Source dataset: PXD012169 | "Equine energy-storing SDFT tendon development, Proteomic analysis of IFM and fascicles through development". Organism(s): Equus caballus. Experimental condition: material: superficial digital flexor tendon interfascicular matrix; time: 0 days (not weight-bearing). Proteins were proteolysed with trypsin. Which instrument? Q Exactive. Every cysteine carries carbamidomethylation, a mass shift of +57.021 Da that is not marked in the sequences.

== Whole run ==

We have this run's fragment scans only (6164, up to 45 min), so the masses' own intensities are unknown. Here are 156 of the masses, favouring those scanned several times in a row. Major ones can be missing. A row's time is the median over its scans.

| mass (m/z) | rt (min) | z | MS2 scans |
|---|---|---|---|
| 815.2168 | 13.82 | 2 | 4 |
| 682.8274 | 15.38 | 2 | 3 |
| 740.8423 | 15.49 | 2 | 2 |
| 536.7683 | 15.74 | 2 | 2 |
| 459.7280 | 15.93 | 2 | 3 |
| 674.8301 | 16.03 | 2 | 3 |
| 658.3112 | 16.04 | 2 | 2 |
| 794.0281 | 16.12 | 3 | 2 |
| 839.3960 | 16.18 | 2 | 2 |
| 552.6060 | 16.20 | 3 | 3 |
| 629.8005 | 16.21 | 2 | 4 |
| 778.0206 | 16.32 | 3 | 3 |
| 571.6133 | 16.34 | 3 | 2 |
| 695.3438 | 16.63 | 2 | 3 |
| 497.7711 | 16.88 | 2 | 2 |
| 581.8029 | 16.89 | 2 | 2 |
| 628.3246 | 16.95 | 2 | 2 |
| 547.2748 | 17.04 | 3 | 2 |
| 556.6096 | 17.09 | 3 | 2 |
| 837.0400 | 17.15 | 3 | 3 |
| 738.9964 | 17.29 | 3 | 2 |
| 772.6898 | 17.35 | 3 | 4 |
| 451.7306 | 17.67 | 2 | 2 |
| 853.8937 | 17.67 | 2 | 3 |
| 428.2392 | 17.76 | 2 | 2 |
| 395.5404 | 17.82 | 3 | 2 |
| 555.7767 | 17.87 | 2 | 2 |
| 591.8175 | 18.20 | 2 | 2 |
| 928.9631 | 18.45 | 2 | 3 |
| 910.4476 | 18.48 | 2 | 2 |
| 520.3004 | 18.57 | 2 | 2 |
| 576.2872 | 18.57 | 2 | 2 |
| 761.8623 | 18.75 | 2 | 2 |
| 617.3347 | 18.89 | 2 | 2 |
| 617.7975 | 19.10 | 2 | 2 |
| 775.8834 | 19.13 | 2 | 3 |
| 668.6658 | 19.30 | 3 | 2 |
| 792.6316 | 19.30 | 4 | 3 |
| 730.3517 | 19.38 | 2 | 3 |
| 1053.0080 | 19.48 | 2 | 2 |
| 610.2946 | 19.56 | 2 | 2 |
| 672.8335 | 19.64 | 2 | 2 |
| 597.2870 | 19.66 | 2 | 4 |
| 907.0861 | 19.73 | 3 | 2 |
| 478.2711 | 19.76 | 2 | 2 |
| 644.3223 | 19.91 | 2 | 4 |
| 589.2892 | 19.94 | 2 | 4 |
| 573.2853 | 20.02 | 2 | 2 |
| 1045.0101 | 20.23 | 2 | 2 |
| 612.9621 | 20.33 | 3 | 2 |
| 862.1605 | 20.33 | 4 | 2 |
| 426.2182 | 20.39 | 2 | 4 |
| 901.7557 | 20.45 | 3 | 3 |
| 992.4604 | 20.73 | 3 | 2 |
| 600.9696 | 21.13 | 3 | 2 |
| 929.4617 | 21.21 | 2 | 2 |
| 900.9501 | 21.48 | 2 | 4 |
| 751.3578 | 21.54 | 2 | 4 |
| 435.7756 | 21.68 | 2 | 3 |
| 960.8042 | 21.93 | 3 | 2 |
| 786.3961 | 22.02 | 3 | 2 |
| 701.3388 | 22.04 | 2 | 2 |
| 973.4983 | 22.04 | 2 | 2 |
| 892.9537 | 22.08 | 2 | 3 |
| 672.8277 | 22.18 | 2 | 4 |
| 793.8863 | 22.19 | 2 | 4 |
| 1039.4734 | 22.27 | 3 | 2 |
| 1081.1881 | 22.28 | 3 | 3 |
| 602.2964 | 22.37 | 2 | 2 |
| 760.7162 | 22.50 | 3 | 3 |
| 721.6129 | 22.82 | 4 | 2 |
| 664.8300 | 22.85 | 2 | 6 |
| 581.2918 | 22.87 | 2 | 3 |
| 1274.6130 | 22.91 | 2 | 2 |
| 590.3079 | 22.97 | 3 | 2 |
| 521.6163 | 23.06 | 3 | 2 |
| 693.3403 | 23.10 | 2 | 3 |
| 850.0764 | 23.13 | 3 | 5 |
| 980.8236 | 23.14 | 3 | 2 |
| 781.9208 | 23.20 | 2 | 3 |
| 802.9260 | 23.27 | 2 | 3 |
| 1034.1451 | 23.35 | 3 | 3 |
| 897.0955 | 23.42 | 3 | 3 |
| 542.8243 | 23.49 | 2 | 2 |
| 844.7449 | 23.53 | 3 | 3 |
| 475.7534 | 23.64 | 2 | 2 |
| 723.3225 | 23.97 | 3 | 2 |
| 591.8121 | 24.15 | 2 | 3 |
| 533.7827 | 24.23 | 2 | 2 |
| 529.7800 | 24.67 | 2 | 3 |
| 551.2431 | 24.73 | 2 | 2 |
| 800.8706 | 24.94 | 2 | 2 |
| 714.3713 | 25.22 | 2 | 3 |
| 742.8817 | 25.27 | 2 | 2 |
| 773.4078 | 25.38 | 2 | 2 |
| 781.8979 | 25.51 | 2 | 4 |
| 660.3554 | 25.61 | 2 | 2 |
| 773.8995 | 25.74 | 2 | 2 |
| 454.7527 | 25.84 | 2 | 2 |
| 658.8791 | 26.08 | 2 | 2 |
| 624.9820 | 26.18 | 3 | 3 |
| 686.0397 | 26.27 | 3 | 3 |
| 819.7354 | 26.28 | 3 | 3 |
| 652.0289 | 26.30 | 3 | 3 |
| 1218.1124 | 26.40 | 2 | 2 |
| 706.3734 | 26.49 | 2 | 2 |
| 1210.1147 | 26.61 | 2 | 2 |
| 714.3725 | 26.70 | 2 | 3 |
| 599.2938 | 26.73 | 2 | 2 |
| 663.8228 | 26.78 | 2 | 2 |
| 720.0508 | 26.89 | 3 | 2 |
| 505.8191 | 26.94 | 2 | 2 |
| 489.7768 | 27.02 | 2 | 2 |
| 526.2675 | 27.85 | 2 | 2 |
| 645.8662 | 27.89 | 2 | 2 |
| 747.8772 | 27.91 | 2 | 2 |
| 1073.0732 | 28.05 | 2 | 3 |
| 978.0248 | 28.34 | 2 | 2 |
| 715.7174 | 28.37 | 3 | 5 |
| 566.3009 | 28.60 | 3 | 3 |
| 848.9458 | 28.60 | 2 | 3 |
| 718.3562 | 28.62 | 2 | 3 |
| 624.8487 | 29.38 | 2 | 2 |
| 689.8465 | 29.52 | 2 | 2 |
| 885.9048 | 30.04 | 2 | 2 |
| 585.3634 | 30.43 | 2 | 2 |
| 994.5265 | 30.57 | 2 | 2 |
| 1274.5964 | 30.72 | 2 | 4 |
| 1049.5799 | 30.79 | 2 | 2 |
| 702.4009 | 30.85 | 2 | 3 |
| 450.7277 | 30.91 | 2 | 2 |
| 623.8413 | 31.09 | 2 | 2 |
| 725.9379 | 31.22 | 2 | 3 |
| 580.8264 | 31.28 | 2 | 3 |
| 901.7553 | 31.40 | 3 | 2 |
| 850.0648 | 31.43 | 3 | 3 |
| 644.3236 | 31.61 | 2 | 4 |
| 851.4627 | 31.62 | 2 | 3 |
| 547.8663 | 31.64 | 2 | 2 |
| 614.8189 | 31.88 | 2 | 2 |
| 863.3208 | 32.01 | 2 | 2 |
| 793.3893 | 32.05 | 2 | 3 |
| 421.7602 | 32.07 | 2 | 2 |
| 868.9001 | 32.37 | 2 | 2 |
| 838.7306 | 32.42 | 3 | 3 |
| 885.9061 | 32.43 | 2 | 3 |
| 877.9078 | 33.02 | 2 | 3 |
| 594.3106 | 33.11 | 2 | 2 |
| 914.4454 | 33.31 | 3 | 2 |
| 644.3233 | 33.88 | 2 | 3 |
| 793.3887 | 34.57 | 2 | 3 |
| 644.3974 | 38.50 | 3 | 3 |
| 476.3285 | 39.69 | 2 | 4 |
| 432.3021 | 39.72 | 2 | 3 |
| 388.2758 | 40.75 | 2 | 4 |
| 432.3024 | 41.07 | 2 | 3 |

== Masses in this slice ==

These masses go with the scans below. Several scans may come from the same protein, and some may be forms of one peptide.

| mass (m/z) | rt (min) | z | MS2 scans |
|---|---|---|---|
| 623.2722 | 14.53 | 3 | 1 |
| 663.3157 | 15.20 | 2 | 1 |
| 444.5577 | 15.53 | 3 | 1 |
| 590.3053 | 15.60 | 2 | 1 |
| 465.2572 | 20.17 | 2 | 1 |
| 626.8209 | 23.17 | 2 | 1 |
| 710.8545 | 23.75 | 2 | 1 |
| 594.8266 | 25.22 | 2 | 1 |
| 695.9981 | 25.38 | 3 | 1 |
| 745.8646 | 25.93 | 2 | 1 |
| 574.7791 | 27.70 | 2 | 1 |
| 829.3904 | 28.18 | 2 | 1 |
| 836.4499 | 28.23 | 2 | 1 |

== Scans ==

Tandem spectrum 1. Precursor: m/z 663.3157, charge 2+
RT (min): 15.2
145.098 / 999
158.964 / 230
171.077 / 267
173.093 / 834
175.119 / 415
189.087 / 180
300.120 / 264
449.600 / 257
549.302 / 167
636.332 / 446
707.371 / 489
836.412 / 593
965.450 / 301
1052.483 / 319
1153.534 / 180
Assigned peaks: 145.098 -> a2, 171.077 -> int. TS-H2O, 173.093 -> b2, 175.119 -> y1, 189.087 -> int. TS, 549.302 -> y5, 636.332 -> y6, 707.371 -> y7, 836.412 -> y8, 965.450 -> y9, 1052.483 -> y10, 1153.534 -> y11
Top hit: TATSEEASSTSVR (very strong)
Source protein: MICOS complex subunit MIC60 (IMMT, F6R6Y0)

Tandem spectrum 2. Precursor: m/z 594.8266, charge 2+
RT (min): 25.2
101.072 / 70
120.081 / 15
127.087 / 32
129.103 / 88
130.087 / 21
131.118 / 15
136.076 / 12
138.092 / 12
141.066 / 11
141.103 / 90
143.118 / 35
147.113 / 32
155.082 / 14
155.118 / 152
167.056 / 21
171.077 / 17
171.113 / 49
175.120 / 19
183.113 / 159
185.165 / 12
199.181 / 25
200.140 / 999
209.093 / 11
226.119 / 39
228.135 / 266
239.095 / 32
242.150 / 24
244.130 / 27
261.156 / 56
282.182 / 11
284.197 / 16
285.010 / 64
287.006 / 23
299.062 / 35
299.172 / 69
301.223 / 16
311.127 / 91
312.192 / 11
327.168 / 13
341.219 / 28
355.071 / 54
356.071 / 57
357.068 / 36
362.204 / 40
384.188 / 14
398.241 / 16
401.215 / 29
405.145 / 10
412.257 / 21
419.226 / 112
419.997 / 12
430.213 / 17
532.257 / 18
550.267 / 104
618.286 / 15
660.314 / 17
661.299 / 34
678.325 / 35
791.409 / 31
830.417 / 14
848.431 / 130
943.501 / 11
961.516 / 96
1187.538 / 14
Assigned peaks: 101.072 -> Imm-Q, 129.103 -> y1-H2O, 130.087 -> y1-NH3, 143.118 -> int. IG-CO, 147.113 -> y1, 171.113 -> int. IG, 200.140 -> a2, 228.135 -> b2, 242.150 -> int. LQ, 244.130 -> y2-NH3, 261.156 -> y2, 284.197 -> int. IIG, 299.172 -> int. GLQ, 341.219 -> b3, 362.204 -> y3, 398.241 -> b4, 401.215 -> y4-H2O, 412.257 -> int. IGLQ, 419.226 -> y4, 430.213 -> int. GLQM, 532.257 -> y5-H2O, 550.267 -> y5, 660.314 -> y6-H2O, 661.299 -> y6-NH3, 678.325 -> y6, 791.409 -> y7, 830.417 -> y8-H2O, 848.431 -> y8, 943.501 -> y9-H2O, 961.516 -> y9
Top hit: NIIGLQMGTNK (very strong)
Source protein: Calponin (CNN1, A0A9L0TJJ7)

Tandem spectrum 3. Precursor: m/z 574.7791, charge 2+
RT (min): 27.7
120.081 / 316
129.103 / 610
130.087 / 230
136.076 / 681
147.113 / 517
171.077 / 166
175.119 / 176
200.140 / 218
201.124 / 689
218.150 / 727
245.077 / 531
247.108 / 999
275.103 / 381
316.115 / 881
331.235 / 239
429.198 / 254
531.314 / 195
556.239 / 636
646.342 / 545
Assigned peaks: 129.103 -> y1-H2O, 130.087 -> y1-NH3, 136.076 -> Imm-Y, 147.113 -> y1, 200.140 -> y2-H2O, 201.124 -> y2-NH3, 218.150 -> y2, 245.077 -> int. DE, 247.108 -> a2, 275.103 -> b2, 316.115 -> int. DEA, 331.235 -> y3, 429.198 -> int. IDEA, 531.314 -> y5, 646.342 -> y6
Top hit: (-17.03)-QYDIDEAIAK (very strong)
Source protein: Plectin (PLEC, A0A9L0RSR0)

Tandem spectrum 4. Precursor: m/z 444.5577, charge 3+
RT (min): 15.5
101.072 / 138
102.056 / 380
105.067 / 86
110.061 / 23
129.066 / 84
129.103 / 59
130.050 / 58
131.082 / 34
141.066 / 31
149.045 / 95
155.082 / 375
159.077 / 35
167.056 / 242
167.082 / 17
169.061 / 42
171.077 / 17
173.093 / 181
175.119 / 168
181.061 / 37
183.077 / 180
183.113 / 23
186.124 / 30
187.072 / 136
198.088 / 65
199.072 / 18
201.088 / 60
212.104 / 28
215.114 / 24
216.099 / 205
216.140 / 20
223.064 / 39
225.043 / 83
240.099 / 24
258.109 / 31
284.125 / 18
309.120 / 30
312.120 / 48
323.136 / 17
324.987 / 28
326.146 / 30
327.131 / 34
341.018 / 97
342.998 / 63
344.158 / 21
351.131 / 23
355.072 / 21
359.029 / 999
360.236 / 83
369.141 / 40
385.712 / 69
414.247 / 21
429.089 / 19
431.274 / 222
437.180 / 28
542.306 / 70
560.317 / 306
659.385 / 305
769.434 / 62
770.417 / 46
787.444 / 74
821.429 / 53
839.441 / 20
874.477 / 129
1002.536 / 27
Assigned peaks: 101.072 -> Imm-Q, 102.056 -> a1, 129.066 -> int. GA, 131.082 -> int. AS-CO, 141.066 -> int. AS-H2O, 159.077 -> int. AS, 169.061 -> int. EG-H2O, 173.093 -> a2, 175.119 -> y1, 183.077 -> b2-H2O, 186.124 -> int. GK, 187.072 -> int. EG, 198.088 -> int. SQ-H2O, 201.088 -> b2, 216.099 -> int. SQ, 216.140 -> y4++, 240.099 -> int. AEG-H2O, 258.109 -> int. AEG, 312.120 -> b3-H2O, 344.158 -> int. GASQ, 360.236 -> y3, 369.141 -> b4-H2O, 385.712 -> y7-NH3++, 414.247 -> y4-NH3, 431.274 -> y4, 542.306 -> y5-H2O, 560.317 -> y5, 659.385 -> y6, 769.434 -> y7-H2O, 770.417 -> y7-NH3, 787.444 -> y7, 874.477 -> y8, 1002.536 -> y10
Top hit: EAEGASQVEAGKR (very strong)
Source protein: Caldesmon 1 (CALD1, A0A3Q2HWP2)

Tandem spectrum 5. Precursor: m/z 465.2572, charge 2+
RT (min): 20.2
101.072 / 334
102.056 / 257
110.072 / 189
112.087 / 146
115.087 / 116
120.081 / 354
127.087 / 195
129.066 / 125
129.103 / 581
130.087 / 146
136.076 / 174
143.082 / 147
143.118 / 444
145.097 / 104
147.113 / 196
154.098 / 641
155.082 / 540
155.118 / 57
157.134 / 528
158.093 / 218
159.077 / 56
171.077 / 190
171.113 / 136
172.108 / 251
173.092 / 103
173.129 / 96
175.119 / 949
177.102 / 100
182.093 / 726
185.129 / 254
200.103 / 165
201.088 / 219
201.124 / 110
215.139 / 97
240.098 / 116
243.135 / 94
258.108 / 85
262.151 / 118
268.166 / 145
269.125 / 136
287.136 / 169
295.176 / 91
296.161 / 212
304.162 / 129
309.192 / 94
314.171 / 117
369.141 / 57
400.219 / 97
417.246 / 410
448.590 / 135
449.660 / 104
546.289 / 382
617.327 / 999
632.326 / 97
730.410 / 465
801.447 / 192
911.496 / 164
Assigned peaks: 101.072 -> a1, 102.056 -> Imm-E, 112.087 -> Imm-R-NH3, 157.134 -> int. AI-CO, 158.093 -> y1-NH3, 172.108 -> a2, 173.092 -> int. AE-CO, 175.119 -> y1, 182.093 -> b2-H2O, 185.129 -> int. AI, 200.103 -> b2, 201.088 -> int. AE, 215.139 -> int. EL-CO, 243.135 -> int. EL, 287.136 -> y2-NH3, 295.176 -> b3-H2O, 296.161 -> b3-NH3, 304.162 -> y2, 314.171 -> int. IAE, 400.219 -> y3-NH3, 417.246 -> y3, 546.289 -> y4, 617.327 -> y5, 730.410 -> y6, 801.447 -> y7
Top hit: QAIAELER (very strong)
Source protein: Plectin (PLEC, A0A9L0RSR0)

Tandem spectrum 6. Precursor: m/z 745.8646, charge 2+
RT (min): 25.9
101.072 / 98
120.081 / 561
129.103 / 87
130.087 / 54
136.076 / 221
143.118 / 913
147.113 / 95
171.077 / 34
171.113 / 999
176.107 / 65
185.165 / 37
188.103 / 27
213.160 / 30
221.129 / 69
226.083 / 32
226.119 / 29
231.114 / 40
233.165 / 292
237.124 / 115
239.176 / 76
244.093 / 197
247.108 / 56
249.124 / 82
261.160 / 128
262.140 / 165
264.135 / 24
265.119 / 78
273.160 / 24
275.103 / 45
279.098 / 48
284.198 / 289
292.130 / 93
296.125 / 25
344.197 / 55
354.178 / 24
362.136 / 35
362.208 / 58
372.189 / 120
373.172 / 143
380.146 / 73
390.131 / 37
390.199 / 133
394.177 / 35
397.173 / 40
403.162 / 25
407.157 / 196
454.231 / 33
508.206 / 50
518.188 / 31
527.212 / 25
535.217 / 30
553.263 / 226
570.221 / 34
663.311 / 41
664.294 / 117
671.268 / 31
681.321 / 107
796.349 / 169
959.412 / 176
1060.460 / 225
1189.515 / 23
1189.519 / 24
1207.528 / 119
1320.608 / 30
Assigned peaks: 101.072 -> Imm-Q, 120.081 -> Imm-F, 129.103 -> y1-H2O, 130.087 -> y1-NH3, 136.076 -> Imm-Y, 143.118 -> a2, 147.113 -> y1, 171.113 -> b2, 185.165 -> int. VL-CO, 213.160 -> int. VL, 221.129 -> int. FT-CO, 231.114 -> int. FT-H2O, 233.165 -> int. LF-CO, 237.124 -> int. TY-CO, 244.093 -> int. DQ, 247.108 -> int. TY-H2O, 249.124 -> int. FT, 261.160 -> int. LF, 262.140 -> y2, 264.135 -> int. QY-CO, 265.119 -> int. TY, 279.098 -> int. YD, 284.198 -> b3, 292.130 -> int. QY, 344.197 -> int. LFT-H2O, 362.136 -> int. TYD-H2O, 362.208 -> int. LFT, 372.189 -> y3-H2O, 373.172 -> y3-NH3, 380.146 -> int. TYD, 390.199 -> y3, 407.157 -> int. YDQ, 508.206 -> int. TYDQ, 527.212 -> int. FTYD, 535.217 -> int. DQYQ, 553.263 -> y4, 570.221 -> int. YDQY, 663.311 -> y5-H2O, 664.294 -> y5-NH3, 681.321 -> y5, 796.349 -> y6, 959.412 -> y7, 1060.460 -> y8, 1189.515 -> y9-H2O, 1207.528 -> y9, 1320.608 -> y10
Top hit: AVLFTYDQYQDK (very strong)
Source protein: Adiponectin D (ADID, A0A9R1SF53)

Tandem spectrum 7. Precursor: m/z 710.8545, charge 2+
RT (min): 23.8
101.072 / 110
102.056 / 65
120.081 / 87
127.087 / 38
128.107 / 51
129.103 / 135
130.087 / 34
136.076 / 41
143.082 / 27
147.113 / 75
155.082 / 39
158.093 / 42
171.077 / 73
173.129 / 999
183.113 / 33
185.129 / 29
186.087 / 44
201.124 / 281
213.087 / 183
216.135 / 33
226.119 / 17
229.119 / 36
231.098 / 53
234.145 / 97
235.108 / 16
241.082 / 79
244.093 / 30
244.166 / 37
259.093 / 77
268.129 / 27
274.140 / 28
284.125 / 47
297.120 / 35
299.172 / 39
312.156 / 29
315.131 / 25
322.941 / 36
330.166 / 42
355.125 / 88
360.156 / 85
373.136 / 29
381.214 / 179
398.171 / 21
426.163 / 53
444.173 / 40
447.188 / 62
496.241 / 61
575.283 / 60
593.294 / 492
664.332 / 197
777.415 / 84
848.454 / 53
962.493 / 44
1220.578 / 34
Assigned peaks: 102.056 -> Imm-E, 120.081 -> Imm-F, 129.103 -> y1-H2O, 130.087 -> y1-NH3, 147.113 -> y1, 158.093 -> int. NA-CO, 173.129 -> a2, 183.113 -> b2-H2O, 185.129 -> int. AL, 186.087 -> int. NA, 201.124 -> b2, 213.087 -> int. PD, 216.135 -> y2-H2O, 229.119 -> int. VE, 231.098 -> int. EE-CO, 234.145 -> y2, 235.108 -> int. FS, 241.082 -> int. EE-H2O, 244.093 -> int. EN, 259.093 -> int. EE, 284.125 -> int. APD, 297.120 -> int. ENA-H2O, 299.172 -> int. NAL, 312.156 -> b3-H2O, 315.131 -> int. ENA, 330.166 -> b3, 355.125 -> int. EEN-H2O, 360.156 -> int. PDF, 373.136 -> int. EEN, 381.214 -> y3, 444.173 -> int. EENA, 447.188 -> int. PDFS, 496.241 -> y4, 575.283 -> y5-H2O, 593.294 -> y5, 664.332 -> y6, 777.415 -> y7, 848.454 -> y8, 962.493 -> y9, 1220.578 -> y11
Top hit: TVEENALAPDFSK (very strong)
Source protein: Multimerin-1 (MMRN1, F7A1S2)

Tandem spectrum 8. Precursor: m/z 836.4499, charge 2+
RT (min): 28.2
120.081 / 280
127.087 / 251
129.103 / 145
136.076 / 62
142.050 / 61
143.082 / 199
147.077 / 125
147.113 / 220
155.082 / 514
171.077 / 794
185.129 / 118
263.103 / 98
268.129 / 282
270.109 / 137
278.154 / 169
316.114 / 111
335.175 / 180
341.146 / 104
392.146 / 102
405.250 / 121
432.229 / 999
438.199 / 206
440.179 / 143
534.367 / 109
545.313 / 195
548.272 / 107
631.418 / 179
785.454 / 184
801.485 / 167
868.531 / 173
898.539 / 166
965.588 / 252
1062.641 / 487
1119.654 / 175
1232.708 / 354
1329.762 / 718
Assigned peaks: 127.087 -> int. GP-CO, 129.103 -> y1-H2O, 143.082 -> int. P(+15.99)G-CO, 147.113 -> y1, 155.082 -> int. GP, 171.077 -> int. P(+15.99)G, 268.129 -> int. P(+15.99)GP, 278.154 -> y2, 335.175 -> y3, 405.250 -> int. PPPI, 432.229 -> y4, 438.199 -> int. P(+15.99)GPP(+15.99)G, 440.179 -> b5, 534.367 -> int. PPIIL, 545.313 -> y5, 631.418 -> int. PPPIIL, 868.531 -> y8, 965.588 -> y9, 1062.641 -> y10, 1119.654 -> y11, 1232.708 -> y12, 1329.762 -> y13
Top hit: GDP(+15.99)GPP(+15.99)GPPPIILPGMK (very weak)
Source protein: Collagen type IV alpha 2 chain (COL4A2, F6Q0M8), if the peptide is right

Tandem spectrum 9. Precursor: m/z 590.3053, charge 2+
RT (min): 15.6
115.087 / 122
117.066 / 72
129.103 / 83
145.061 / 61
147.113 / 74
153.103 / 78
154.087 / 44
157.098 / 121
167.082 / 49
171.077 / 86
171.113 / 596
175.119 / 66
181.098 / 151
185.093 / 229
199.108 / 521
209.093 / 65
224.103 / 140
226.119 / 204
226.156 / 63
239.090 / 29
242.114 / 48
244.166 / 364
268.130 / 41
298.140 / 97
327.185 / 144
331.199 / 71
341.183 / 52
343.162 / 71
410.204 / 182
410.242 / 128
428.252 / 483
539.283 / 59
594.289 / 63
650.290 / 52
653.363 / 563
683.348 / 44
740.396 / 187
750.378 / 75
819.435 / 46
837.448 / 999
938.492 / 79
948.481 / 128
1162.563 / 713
Assigned peaks: 117.066 -> a2, 129.103 -> y1-H2O, 145.061 -> b2, 147.113 -> y1, 157.098 -> int. SP-CO, 167.082 -> int. SP-H2O, 171.113 -> int. PT-CO, 181.098 -> int. PT-H2O, 185.093 -> int. SP, 199.108 -> int. PT, 224.103 -> b3-H2O, 226.119 -> int. PQ, 226.156 -> y2-H2O, 242.114 -> b3, 244.166 -> y2, 327.185 -> y6++, 331.199 -> y3, 343.162 -> b4, 410.204 -> int. PSPQ, 410.242 -> y4-H2O, 428.252 -> y4, 539.283 -> y5-NH3, 594.289 -> int. PSPQPS, 653.363 -> y6, 740.396 -> y7, 819.435 -> y8-H2O, 837.448 -> y8, 938.492 -> y9
Top hit: GSPTPSPQPSPK (very strong)
Source protein: Leiomodin-1 (LMOD1, A0A9L0RRR6)

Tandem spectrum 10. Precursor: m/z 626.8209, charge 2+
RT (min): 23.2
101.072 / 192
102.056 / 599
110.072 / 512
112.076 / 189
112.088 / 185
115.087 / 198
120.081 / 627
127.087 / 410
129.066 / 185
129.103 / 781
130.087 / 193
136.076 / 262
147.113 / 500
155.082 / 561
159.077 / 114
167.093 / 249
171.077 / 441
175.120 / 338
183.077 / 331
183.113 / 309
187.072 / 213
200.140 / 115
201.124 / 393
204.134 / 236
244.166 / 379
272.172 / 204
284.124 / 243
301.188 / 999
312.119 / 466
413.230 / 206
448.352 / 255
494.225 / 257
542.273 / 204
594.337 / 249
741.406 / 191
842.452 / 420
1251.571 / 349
Assigned peaks: 101.072 -> Imm-Q, 102.056 -> Imm-E, 110.072 -> Imm-H, 120.081 -> Imm-F, 129.103 -> y1-H2O, 130.087 -> y1-NH3, 147.113 -> y1, 155.082 -> a2, 183.077 -> b2, 183.113 -> int. VT-H2O, 201.124 -> int. VT, 204.134 -> y2, 284.124 -> a3, 301.188 -> y3, 312.119 -> b3, 494.225 -> b5-H2O, 594.337 -> y6, 741.406 -> y7, 842.452 -> y8
Top hit: (-17.03)-QAEVTFVGHPGK (very strong)
Source protein: Nidogen-1 (NID1, F6XH19)

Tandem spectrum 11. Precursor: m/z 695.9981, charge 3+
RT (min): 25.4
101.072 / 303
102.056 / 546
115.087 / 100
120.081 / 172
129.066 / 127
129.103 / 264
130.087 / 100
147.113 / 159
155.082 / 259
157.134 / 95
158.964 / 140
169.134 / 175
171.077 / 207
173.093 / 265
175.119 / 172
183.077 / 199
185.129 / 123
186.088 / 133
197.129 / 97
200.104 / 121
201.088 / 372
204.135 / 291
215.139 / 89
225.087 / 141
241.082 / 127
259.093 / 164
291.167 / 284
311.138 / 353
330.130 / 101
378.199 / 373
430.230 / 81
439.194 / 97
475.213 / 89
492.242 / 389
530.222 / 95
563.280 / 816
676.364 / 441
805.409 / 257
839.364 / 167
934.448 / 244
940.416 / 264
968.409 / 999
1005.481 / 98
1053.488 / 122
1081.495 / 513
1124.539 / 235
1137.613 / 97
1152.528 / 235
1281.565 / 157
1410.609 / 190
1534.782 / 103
Assigned peaks: 101.072 -> Imm-Q, 102.056 -> Imm-E, 129.103 -> y1-H2O, 130.087 -> y1-NH3, 147.113 -> y1, 155.082 -> a2, 157.134 -> int. LA-CO, 173.093 -> int. AE-CO, 183.077 -> b2, 185.129 -> int. LA, 186.088 -> int. AN, 200.104 -> int. AQ, 201.088 -> int. AE, 204.135 -> y2, 241.082 -> int. EE-H2O, 259.093 -> int. EE, 291.167 -> y3, 311.138 -> b3, 330.130 -> int. AEE, 378.199 -> y4, 439.194 -> b4, 475.213 -> y5-NH3, 492.242 -> y5, 530.222 -> int. ERDE, 563.280 -> y6, 676.364 -> y7, 805.409 -> y8, 839.364 -> b7, 934.448 -> y9, 940.416 -> a8, 968.409 -> b8, 1005.481 -> y10, 1081.495 -> b9, 1124.539 -> a10, 1152.528 -> b10, 1281.565 -> b11, 1410.609 -> b12
Top hit: (-17.03)-QAQQERDELAEEIANSSGK (very strong)
Source protein: Myosin-9 (MYH9, F6X485)

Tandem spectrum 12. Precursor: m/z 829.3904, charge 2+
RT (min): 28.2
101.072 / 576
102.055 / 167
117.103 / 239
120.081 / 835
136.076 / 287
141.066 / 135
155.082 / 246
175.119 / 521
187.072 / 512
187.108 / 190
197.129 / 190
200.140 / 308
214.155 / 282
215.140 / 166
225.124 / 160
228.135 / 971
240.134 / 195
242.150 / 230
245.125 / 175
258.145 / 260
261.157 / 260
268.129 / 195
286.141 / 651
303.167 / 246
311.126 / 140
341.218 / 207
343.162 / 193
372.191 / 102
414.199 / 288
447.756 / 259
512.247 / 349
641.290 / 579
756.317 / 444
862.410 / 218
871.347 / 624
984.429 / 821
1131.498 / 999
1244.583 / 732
Assigned peaks: 101.072 -> Imm-Q, 102.055 -> Imm-E, 120.081 -> Imm-F, 136.076 -> Imm-Y, 175.119 -> y1, 187.072 -> b2, 200.140 -> int. VQ-CO, 214.155 -> int. QL-CO, 228.135 -> int. VQ, 242.150 -> int. QL, 245.125 -> y2-NH3, 258.145 -> a3, 268.129 -> b3-H2O, 286.141 -> b3, 341.218 -> int. VQL, 343.162 -> int. DVQ, 414.199 -> b4, 512.247 -> y4, 641.290 -> y5, 756.317 -> y6, 871.347 -> y7, 984.429 -> y8, 1131.498 -> y9, 1244.583 -> y10
Top hit: ADVQLFLDDESYSR (very strong)
Source protein: Caveolin-2 (CAV2, Q2QLB1)

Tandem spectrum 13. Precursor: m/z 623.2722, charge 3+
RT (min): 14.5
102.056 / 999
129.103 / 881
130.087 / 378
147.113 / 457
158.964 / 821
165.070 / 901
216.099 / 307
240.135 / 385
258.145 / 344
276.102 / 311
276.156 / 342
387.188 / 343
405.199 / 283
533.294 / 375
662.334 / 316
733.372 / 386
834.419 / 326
Assigned peaks: 102.056 -> Imm-E, 129.103 -> y1-H2O, 130.087 -> y1-NH3, 147.113 -> y1, 216.099 -> int. NT, 258.145 -> y2-H2O, 276.102 -> b2, 276.156 -> y2, 387.188 -> y3-H2O, 405.199 -> y3, 533.294 -> y4, 662.334 -> y5, 733.372 -> y6, 834.419 -> y7
Top hit: M(+15.99)QNNTGENETAEKEEK (very strong)
Source protein: Caldesmon 1 (CALD1, A0A3Q2HWP2)

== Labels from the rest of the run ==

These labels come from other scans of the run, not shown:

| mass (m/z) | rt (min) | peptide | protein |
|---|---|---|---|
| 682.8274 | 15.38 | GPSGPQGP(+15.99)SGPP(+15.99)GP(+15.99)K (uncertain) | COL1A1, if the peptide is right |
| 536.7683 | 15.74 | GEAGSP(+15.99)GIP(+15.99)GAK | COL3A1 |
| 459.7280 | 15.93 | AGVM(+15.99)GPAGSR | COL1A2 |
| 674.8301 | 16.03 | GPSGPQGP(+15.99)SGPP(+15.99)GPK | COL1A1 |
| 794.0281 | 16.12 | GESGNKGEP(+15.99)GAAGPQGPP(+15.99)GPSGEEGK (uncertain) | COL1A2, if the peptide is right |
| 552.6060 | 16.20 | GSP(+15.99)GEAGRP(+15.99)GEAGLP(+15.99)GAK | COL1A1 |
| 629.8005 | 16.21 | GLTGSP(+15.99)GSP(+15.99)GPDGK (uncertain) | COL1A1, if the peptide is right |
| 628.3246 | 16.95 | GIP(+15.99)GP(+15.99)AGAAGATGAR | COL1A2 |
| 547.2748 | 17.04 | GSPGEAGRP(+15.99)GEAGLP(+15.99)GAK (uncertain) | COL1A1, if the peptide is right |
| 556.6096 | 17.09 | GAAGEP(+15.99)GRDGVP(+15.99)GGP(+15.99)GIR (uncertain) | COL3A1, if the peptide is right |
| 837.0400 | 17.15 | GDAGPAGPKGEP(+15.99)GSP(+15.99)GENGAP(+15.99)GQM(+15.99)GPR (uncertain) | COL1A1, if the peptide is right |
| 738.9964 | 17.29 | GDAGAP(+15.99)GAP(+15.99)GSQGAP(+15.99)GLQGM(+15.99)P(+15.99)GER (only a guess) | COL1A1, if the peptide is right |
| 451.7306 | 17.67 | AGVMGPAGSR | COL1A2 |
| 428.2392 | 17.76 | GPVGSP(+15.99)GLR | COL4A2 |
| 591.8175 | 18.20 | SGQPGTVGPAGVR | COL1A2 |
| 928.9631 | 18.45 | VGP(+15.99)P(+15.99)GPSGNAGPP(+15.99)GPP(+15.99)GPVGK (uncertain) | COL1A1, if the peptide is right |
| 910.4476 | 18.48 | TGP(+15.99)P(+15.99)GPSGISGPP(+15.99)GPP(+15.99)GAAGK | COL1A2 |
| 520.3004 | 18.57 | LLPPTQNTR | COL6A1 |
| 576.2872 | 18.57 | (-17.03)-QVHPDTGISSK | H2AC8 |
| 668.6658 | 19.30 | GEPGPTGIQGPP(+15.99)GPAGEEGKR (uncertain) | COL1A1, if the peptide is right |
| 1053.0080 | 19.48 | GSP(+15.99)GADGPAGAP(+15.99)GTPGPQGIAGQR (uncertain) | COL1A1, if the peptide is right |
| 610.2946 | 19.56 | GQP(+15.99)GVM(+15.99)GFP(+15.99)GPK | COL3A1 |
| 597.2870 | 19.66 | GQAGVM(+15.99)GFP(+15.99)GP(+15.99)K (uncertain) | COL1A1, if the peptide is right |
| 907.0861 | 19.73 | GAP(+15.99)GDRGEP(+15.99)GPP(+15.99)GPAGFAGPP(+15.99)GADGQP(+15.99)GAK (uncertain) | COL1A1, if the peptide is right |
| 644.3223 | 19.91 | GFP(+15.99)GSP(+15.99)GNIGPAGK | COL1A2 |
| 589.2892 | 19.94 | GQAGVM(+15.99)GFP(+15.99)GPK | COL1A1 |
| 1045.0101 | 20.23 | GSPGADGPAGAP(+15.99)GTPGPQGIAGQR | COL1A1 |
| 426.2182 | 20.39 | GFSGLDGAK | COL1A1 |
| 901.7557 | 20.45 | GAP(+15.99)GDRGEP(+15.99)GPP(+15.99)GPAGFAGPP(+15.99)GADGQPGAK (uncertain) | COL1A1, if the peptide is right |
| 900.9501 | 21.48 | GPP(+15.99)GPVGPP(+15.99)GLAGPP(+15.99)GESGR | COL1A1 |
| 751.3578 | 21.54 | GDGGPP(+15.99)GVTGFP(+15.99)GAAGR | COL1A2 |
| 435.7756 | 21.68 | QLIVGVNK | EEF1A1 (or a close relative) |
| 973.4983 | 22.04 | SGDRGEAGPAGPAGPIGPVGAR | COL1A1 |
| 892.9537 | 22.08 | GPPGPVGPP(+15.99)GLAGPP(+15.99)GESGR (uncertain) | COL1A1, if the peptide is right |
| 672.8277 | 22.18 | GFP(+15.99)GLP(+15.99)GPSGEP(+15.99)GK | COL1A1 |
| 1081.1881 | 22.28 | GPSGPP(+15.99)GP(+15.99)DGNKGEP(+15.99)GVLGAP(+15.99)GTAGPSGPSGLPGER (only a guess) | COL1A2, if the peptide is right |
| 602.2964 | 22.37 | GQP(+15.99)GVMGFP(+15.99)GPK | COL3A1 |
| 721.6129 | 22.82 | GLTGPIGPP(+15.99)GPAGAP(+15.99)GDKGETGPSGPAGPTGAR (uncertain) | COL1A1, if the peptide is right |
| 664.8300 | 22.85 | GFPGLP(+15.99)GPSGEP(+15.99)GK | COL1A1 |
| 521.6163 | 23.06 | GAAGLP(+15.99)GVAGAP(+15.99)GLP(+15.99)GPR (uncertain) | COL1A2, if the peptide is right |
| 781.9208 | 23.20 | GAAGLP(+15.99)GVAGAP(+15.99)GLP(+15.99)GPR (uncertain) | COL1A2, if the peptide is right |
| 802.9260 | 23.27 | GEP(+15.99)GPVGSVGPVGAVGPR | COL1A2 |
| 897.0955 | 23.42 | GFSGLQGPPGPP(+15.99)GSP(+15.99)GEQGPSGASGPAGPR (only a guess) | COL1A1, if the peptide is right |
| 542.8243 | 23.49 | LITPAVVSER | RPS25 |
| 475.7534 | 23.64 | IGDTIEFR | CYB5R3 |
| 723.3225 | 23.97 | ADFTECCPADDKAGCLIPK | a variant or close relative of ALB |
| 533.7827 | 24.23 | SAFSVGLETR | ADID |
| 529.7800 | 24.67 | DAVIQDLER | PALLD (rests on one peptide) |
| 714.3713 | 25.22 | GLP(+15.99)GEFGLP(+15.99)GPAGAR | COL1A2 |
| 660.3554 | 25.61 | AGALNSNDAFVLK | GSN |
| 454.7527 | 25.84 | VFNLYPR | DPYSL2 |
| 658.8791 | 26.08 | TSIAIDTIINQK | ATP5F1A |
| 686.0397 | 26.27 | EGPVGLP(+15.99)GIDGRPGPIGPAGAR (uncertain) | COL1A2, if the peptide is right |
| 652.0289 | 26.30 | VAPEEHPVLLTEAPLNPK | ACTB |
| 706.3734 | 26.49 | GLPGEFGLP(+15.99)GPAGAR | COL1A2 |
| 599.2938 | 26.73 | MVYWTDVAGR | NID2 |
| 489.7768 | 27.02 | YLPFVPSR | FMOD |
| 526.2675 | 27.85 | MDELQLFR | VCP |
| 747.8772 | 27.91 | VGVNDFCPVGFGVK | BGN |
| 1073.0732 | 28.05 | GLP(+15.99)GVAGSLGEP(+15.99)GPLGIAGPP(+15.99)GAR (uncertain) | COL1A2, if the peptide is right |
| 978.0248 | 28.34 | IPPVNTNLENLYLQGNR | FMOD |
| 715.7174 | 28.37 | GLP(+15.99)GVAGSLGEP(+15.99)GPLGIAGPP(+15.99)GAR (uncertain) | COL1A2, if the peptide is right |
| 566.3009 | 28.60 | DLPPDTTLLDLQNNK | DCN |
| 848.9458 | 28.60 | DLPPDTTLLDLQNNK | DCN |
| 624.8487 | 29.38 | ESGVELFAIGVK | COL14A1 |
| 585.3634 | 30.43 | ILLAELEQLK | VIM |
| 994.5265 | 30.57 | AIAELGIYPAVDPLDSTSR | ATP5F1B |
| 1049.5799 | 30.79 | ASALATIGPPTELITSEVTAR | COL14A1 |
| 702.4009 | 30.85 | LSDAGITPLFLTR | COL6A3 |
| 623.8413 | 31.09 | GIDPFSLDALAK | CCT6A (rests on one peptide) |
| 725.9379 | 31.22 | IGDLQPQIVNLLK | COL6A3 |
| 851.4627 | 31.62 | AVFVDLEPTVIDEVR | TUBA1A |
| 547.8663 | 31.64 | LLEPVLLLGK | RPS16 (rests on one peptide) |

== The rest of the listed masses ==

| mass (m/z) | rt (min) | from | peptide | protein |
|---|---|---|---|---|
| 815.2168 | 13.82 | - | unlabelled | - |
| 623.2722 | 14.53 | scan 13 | M(+15.99)QNNTGENETAEKEEK | CALD1 |
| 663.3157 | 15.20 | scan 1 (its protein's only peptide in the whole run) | TATSEEASSTSVR | IMMT (rests on one peptide) |
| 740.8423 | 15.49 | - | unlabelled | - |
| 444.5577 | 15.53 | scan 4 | EAEGASQVEAGKR | CALD1 |
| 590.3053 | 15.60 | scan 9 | GSPTPSPQPSPK | LMOD1 |
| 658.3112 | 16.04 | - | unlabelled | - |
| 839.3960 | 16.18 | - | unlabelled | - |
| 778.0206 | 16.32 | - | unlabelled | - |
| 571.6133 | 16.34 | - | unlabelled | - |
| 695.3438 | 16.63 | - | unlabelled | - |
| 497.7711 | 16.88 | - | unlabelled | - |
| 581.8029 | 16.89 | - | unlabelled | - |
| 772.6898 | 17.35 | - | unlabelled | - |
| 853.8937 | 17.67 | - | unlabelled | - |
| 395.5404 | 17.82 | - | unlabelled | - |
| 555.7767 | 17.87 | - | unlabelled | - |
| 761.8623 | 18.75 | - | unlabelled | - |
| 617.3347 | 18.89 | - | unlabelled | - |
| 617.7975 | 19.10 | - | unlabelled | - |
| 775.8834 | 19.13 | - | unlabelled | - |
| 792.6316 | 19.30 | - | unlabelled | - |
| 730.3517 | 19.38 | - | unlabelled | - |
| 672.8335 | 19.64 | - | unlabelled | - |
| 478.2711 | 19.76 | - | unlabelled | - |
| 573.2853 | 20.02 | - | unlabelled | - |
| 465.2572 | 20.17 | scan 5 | QAIAELER | PLEC |
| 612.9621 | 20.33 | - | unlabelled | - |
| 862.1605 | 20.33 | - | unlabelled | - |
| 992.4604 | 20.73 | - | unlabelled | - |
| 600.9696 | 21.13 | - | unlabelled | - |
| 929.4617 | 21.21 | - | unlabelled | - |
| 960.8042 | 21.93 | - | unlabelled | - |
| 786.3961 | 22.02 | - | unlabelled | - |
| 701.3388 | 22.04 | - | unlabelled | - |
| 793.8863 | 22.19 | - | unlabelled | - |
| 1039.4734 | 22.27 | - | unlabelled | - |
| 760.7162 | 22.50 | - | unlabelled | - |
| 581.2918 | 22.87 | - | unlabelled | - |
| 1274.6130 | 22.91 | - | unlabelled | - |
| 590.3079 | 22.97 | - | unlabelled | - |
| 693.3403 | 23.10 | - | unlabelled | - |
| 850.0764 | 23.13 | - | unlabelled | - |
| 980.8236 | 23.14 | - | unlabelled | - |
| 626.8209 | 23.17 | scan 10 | (-17.03)-QAEVTFVGHPGK | NID1 |
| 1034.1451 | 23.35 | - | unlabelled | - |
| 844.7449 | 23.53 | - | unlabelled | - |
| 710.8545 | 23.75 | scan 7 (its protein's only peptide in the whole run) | TVEENALAPDFSK | MMRN1 (rests on one peptide) |
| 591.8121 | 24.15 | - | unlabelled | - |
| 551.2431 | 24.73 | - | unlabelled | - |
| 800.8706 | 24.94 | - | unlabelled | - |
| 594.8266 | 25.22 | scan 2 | NIIGLQMGTNK | CNN1 |
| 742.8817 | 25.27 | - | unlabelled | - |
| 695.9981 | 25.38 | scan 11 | (-17.03)-QAQQERDELAEEIANSSGK | MYH9 |
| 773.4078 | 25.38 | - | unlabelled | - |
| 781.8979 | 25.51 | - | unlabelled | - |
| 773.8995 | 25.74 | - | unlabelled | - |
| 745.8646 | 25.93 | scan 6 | AVLFTYDQYQDK | ADID |
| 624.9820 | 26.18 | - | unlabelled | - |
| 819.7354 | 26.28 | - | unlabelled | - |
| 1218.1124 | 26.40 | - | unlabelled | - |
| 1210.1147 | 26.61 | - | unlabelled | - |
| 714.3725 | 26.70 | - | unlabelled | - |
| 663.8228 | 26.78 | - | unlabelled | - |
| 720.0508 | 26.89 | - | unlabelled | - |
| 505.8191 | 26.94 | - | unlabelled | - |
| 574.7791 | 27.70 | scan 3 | (-17.03)-QYDIDEAIAK | PLEC |
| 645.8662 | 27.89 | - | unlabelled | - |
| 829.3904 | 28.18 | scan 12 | ADVQLFLDDESYSR | CAV2 |
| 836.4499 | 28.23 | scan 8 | GDP(+15.99)GPP(+15.99)GPPPIILPGMK (only a guess) | COL4A2, if the peptide is right |
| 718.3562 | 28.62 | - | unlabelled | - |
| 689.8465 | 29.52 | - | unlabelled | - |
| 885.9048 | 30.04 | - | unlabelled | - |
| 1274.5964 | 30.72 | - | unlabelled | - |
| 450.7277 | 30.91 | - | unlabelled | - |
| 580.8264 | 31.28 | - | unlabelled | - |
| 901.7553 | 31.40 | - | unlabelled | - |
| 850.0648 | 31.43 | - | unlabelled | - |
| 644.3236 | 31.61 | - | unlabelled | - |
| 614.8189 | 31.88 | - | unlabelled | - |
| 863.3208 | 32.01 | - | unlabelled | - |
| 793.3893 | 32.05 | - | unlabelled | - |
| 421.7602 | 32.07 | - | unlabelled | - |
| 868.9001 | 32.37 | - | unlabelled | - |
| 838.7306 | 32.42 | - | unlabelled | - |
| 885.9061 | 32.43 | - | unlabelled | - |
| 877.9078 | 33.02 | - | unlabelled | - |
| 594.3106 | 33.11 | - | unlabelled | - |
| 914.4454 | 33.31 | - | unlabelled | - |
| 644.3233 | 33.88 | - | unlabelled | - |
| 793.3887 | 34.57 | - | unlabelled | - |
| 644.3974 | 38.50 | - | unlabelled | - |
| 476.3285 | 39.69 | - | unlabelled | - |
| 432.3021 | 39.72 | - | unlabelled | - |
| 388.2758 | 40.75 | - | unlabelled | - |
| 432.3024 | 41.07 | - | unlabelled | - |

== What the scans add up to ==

- Scans 3 and 5: 2 peptides of Plectin (PLEC, A0A9L0RSR0). These scans cover residues 2680-2687 and 4432-4441 of its 4777 residues.
- Scans 4 and 13: 2 peptides of Caldesmon 1 (CALD1, A0A3Q2HWP2). These scans cover residues 137-152 and 267-279 of its 537 residues.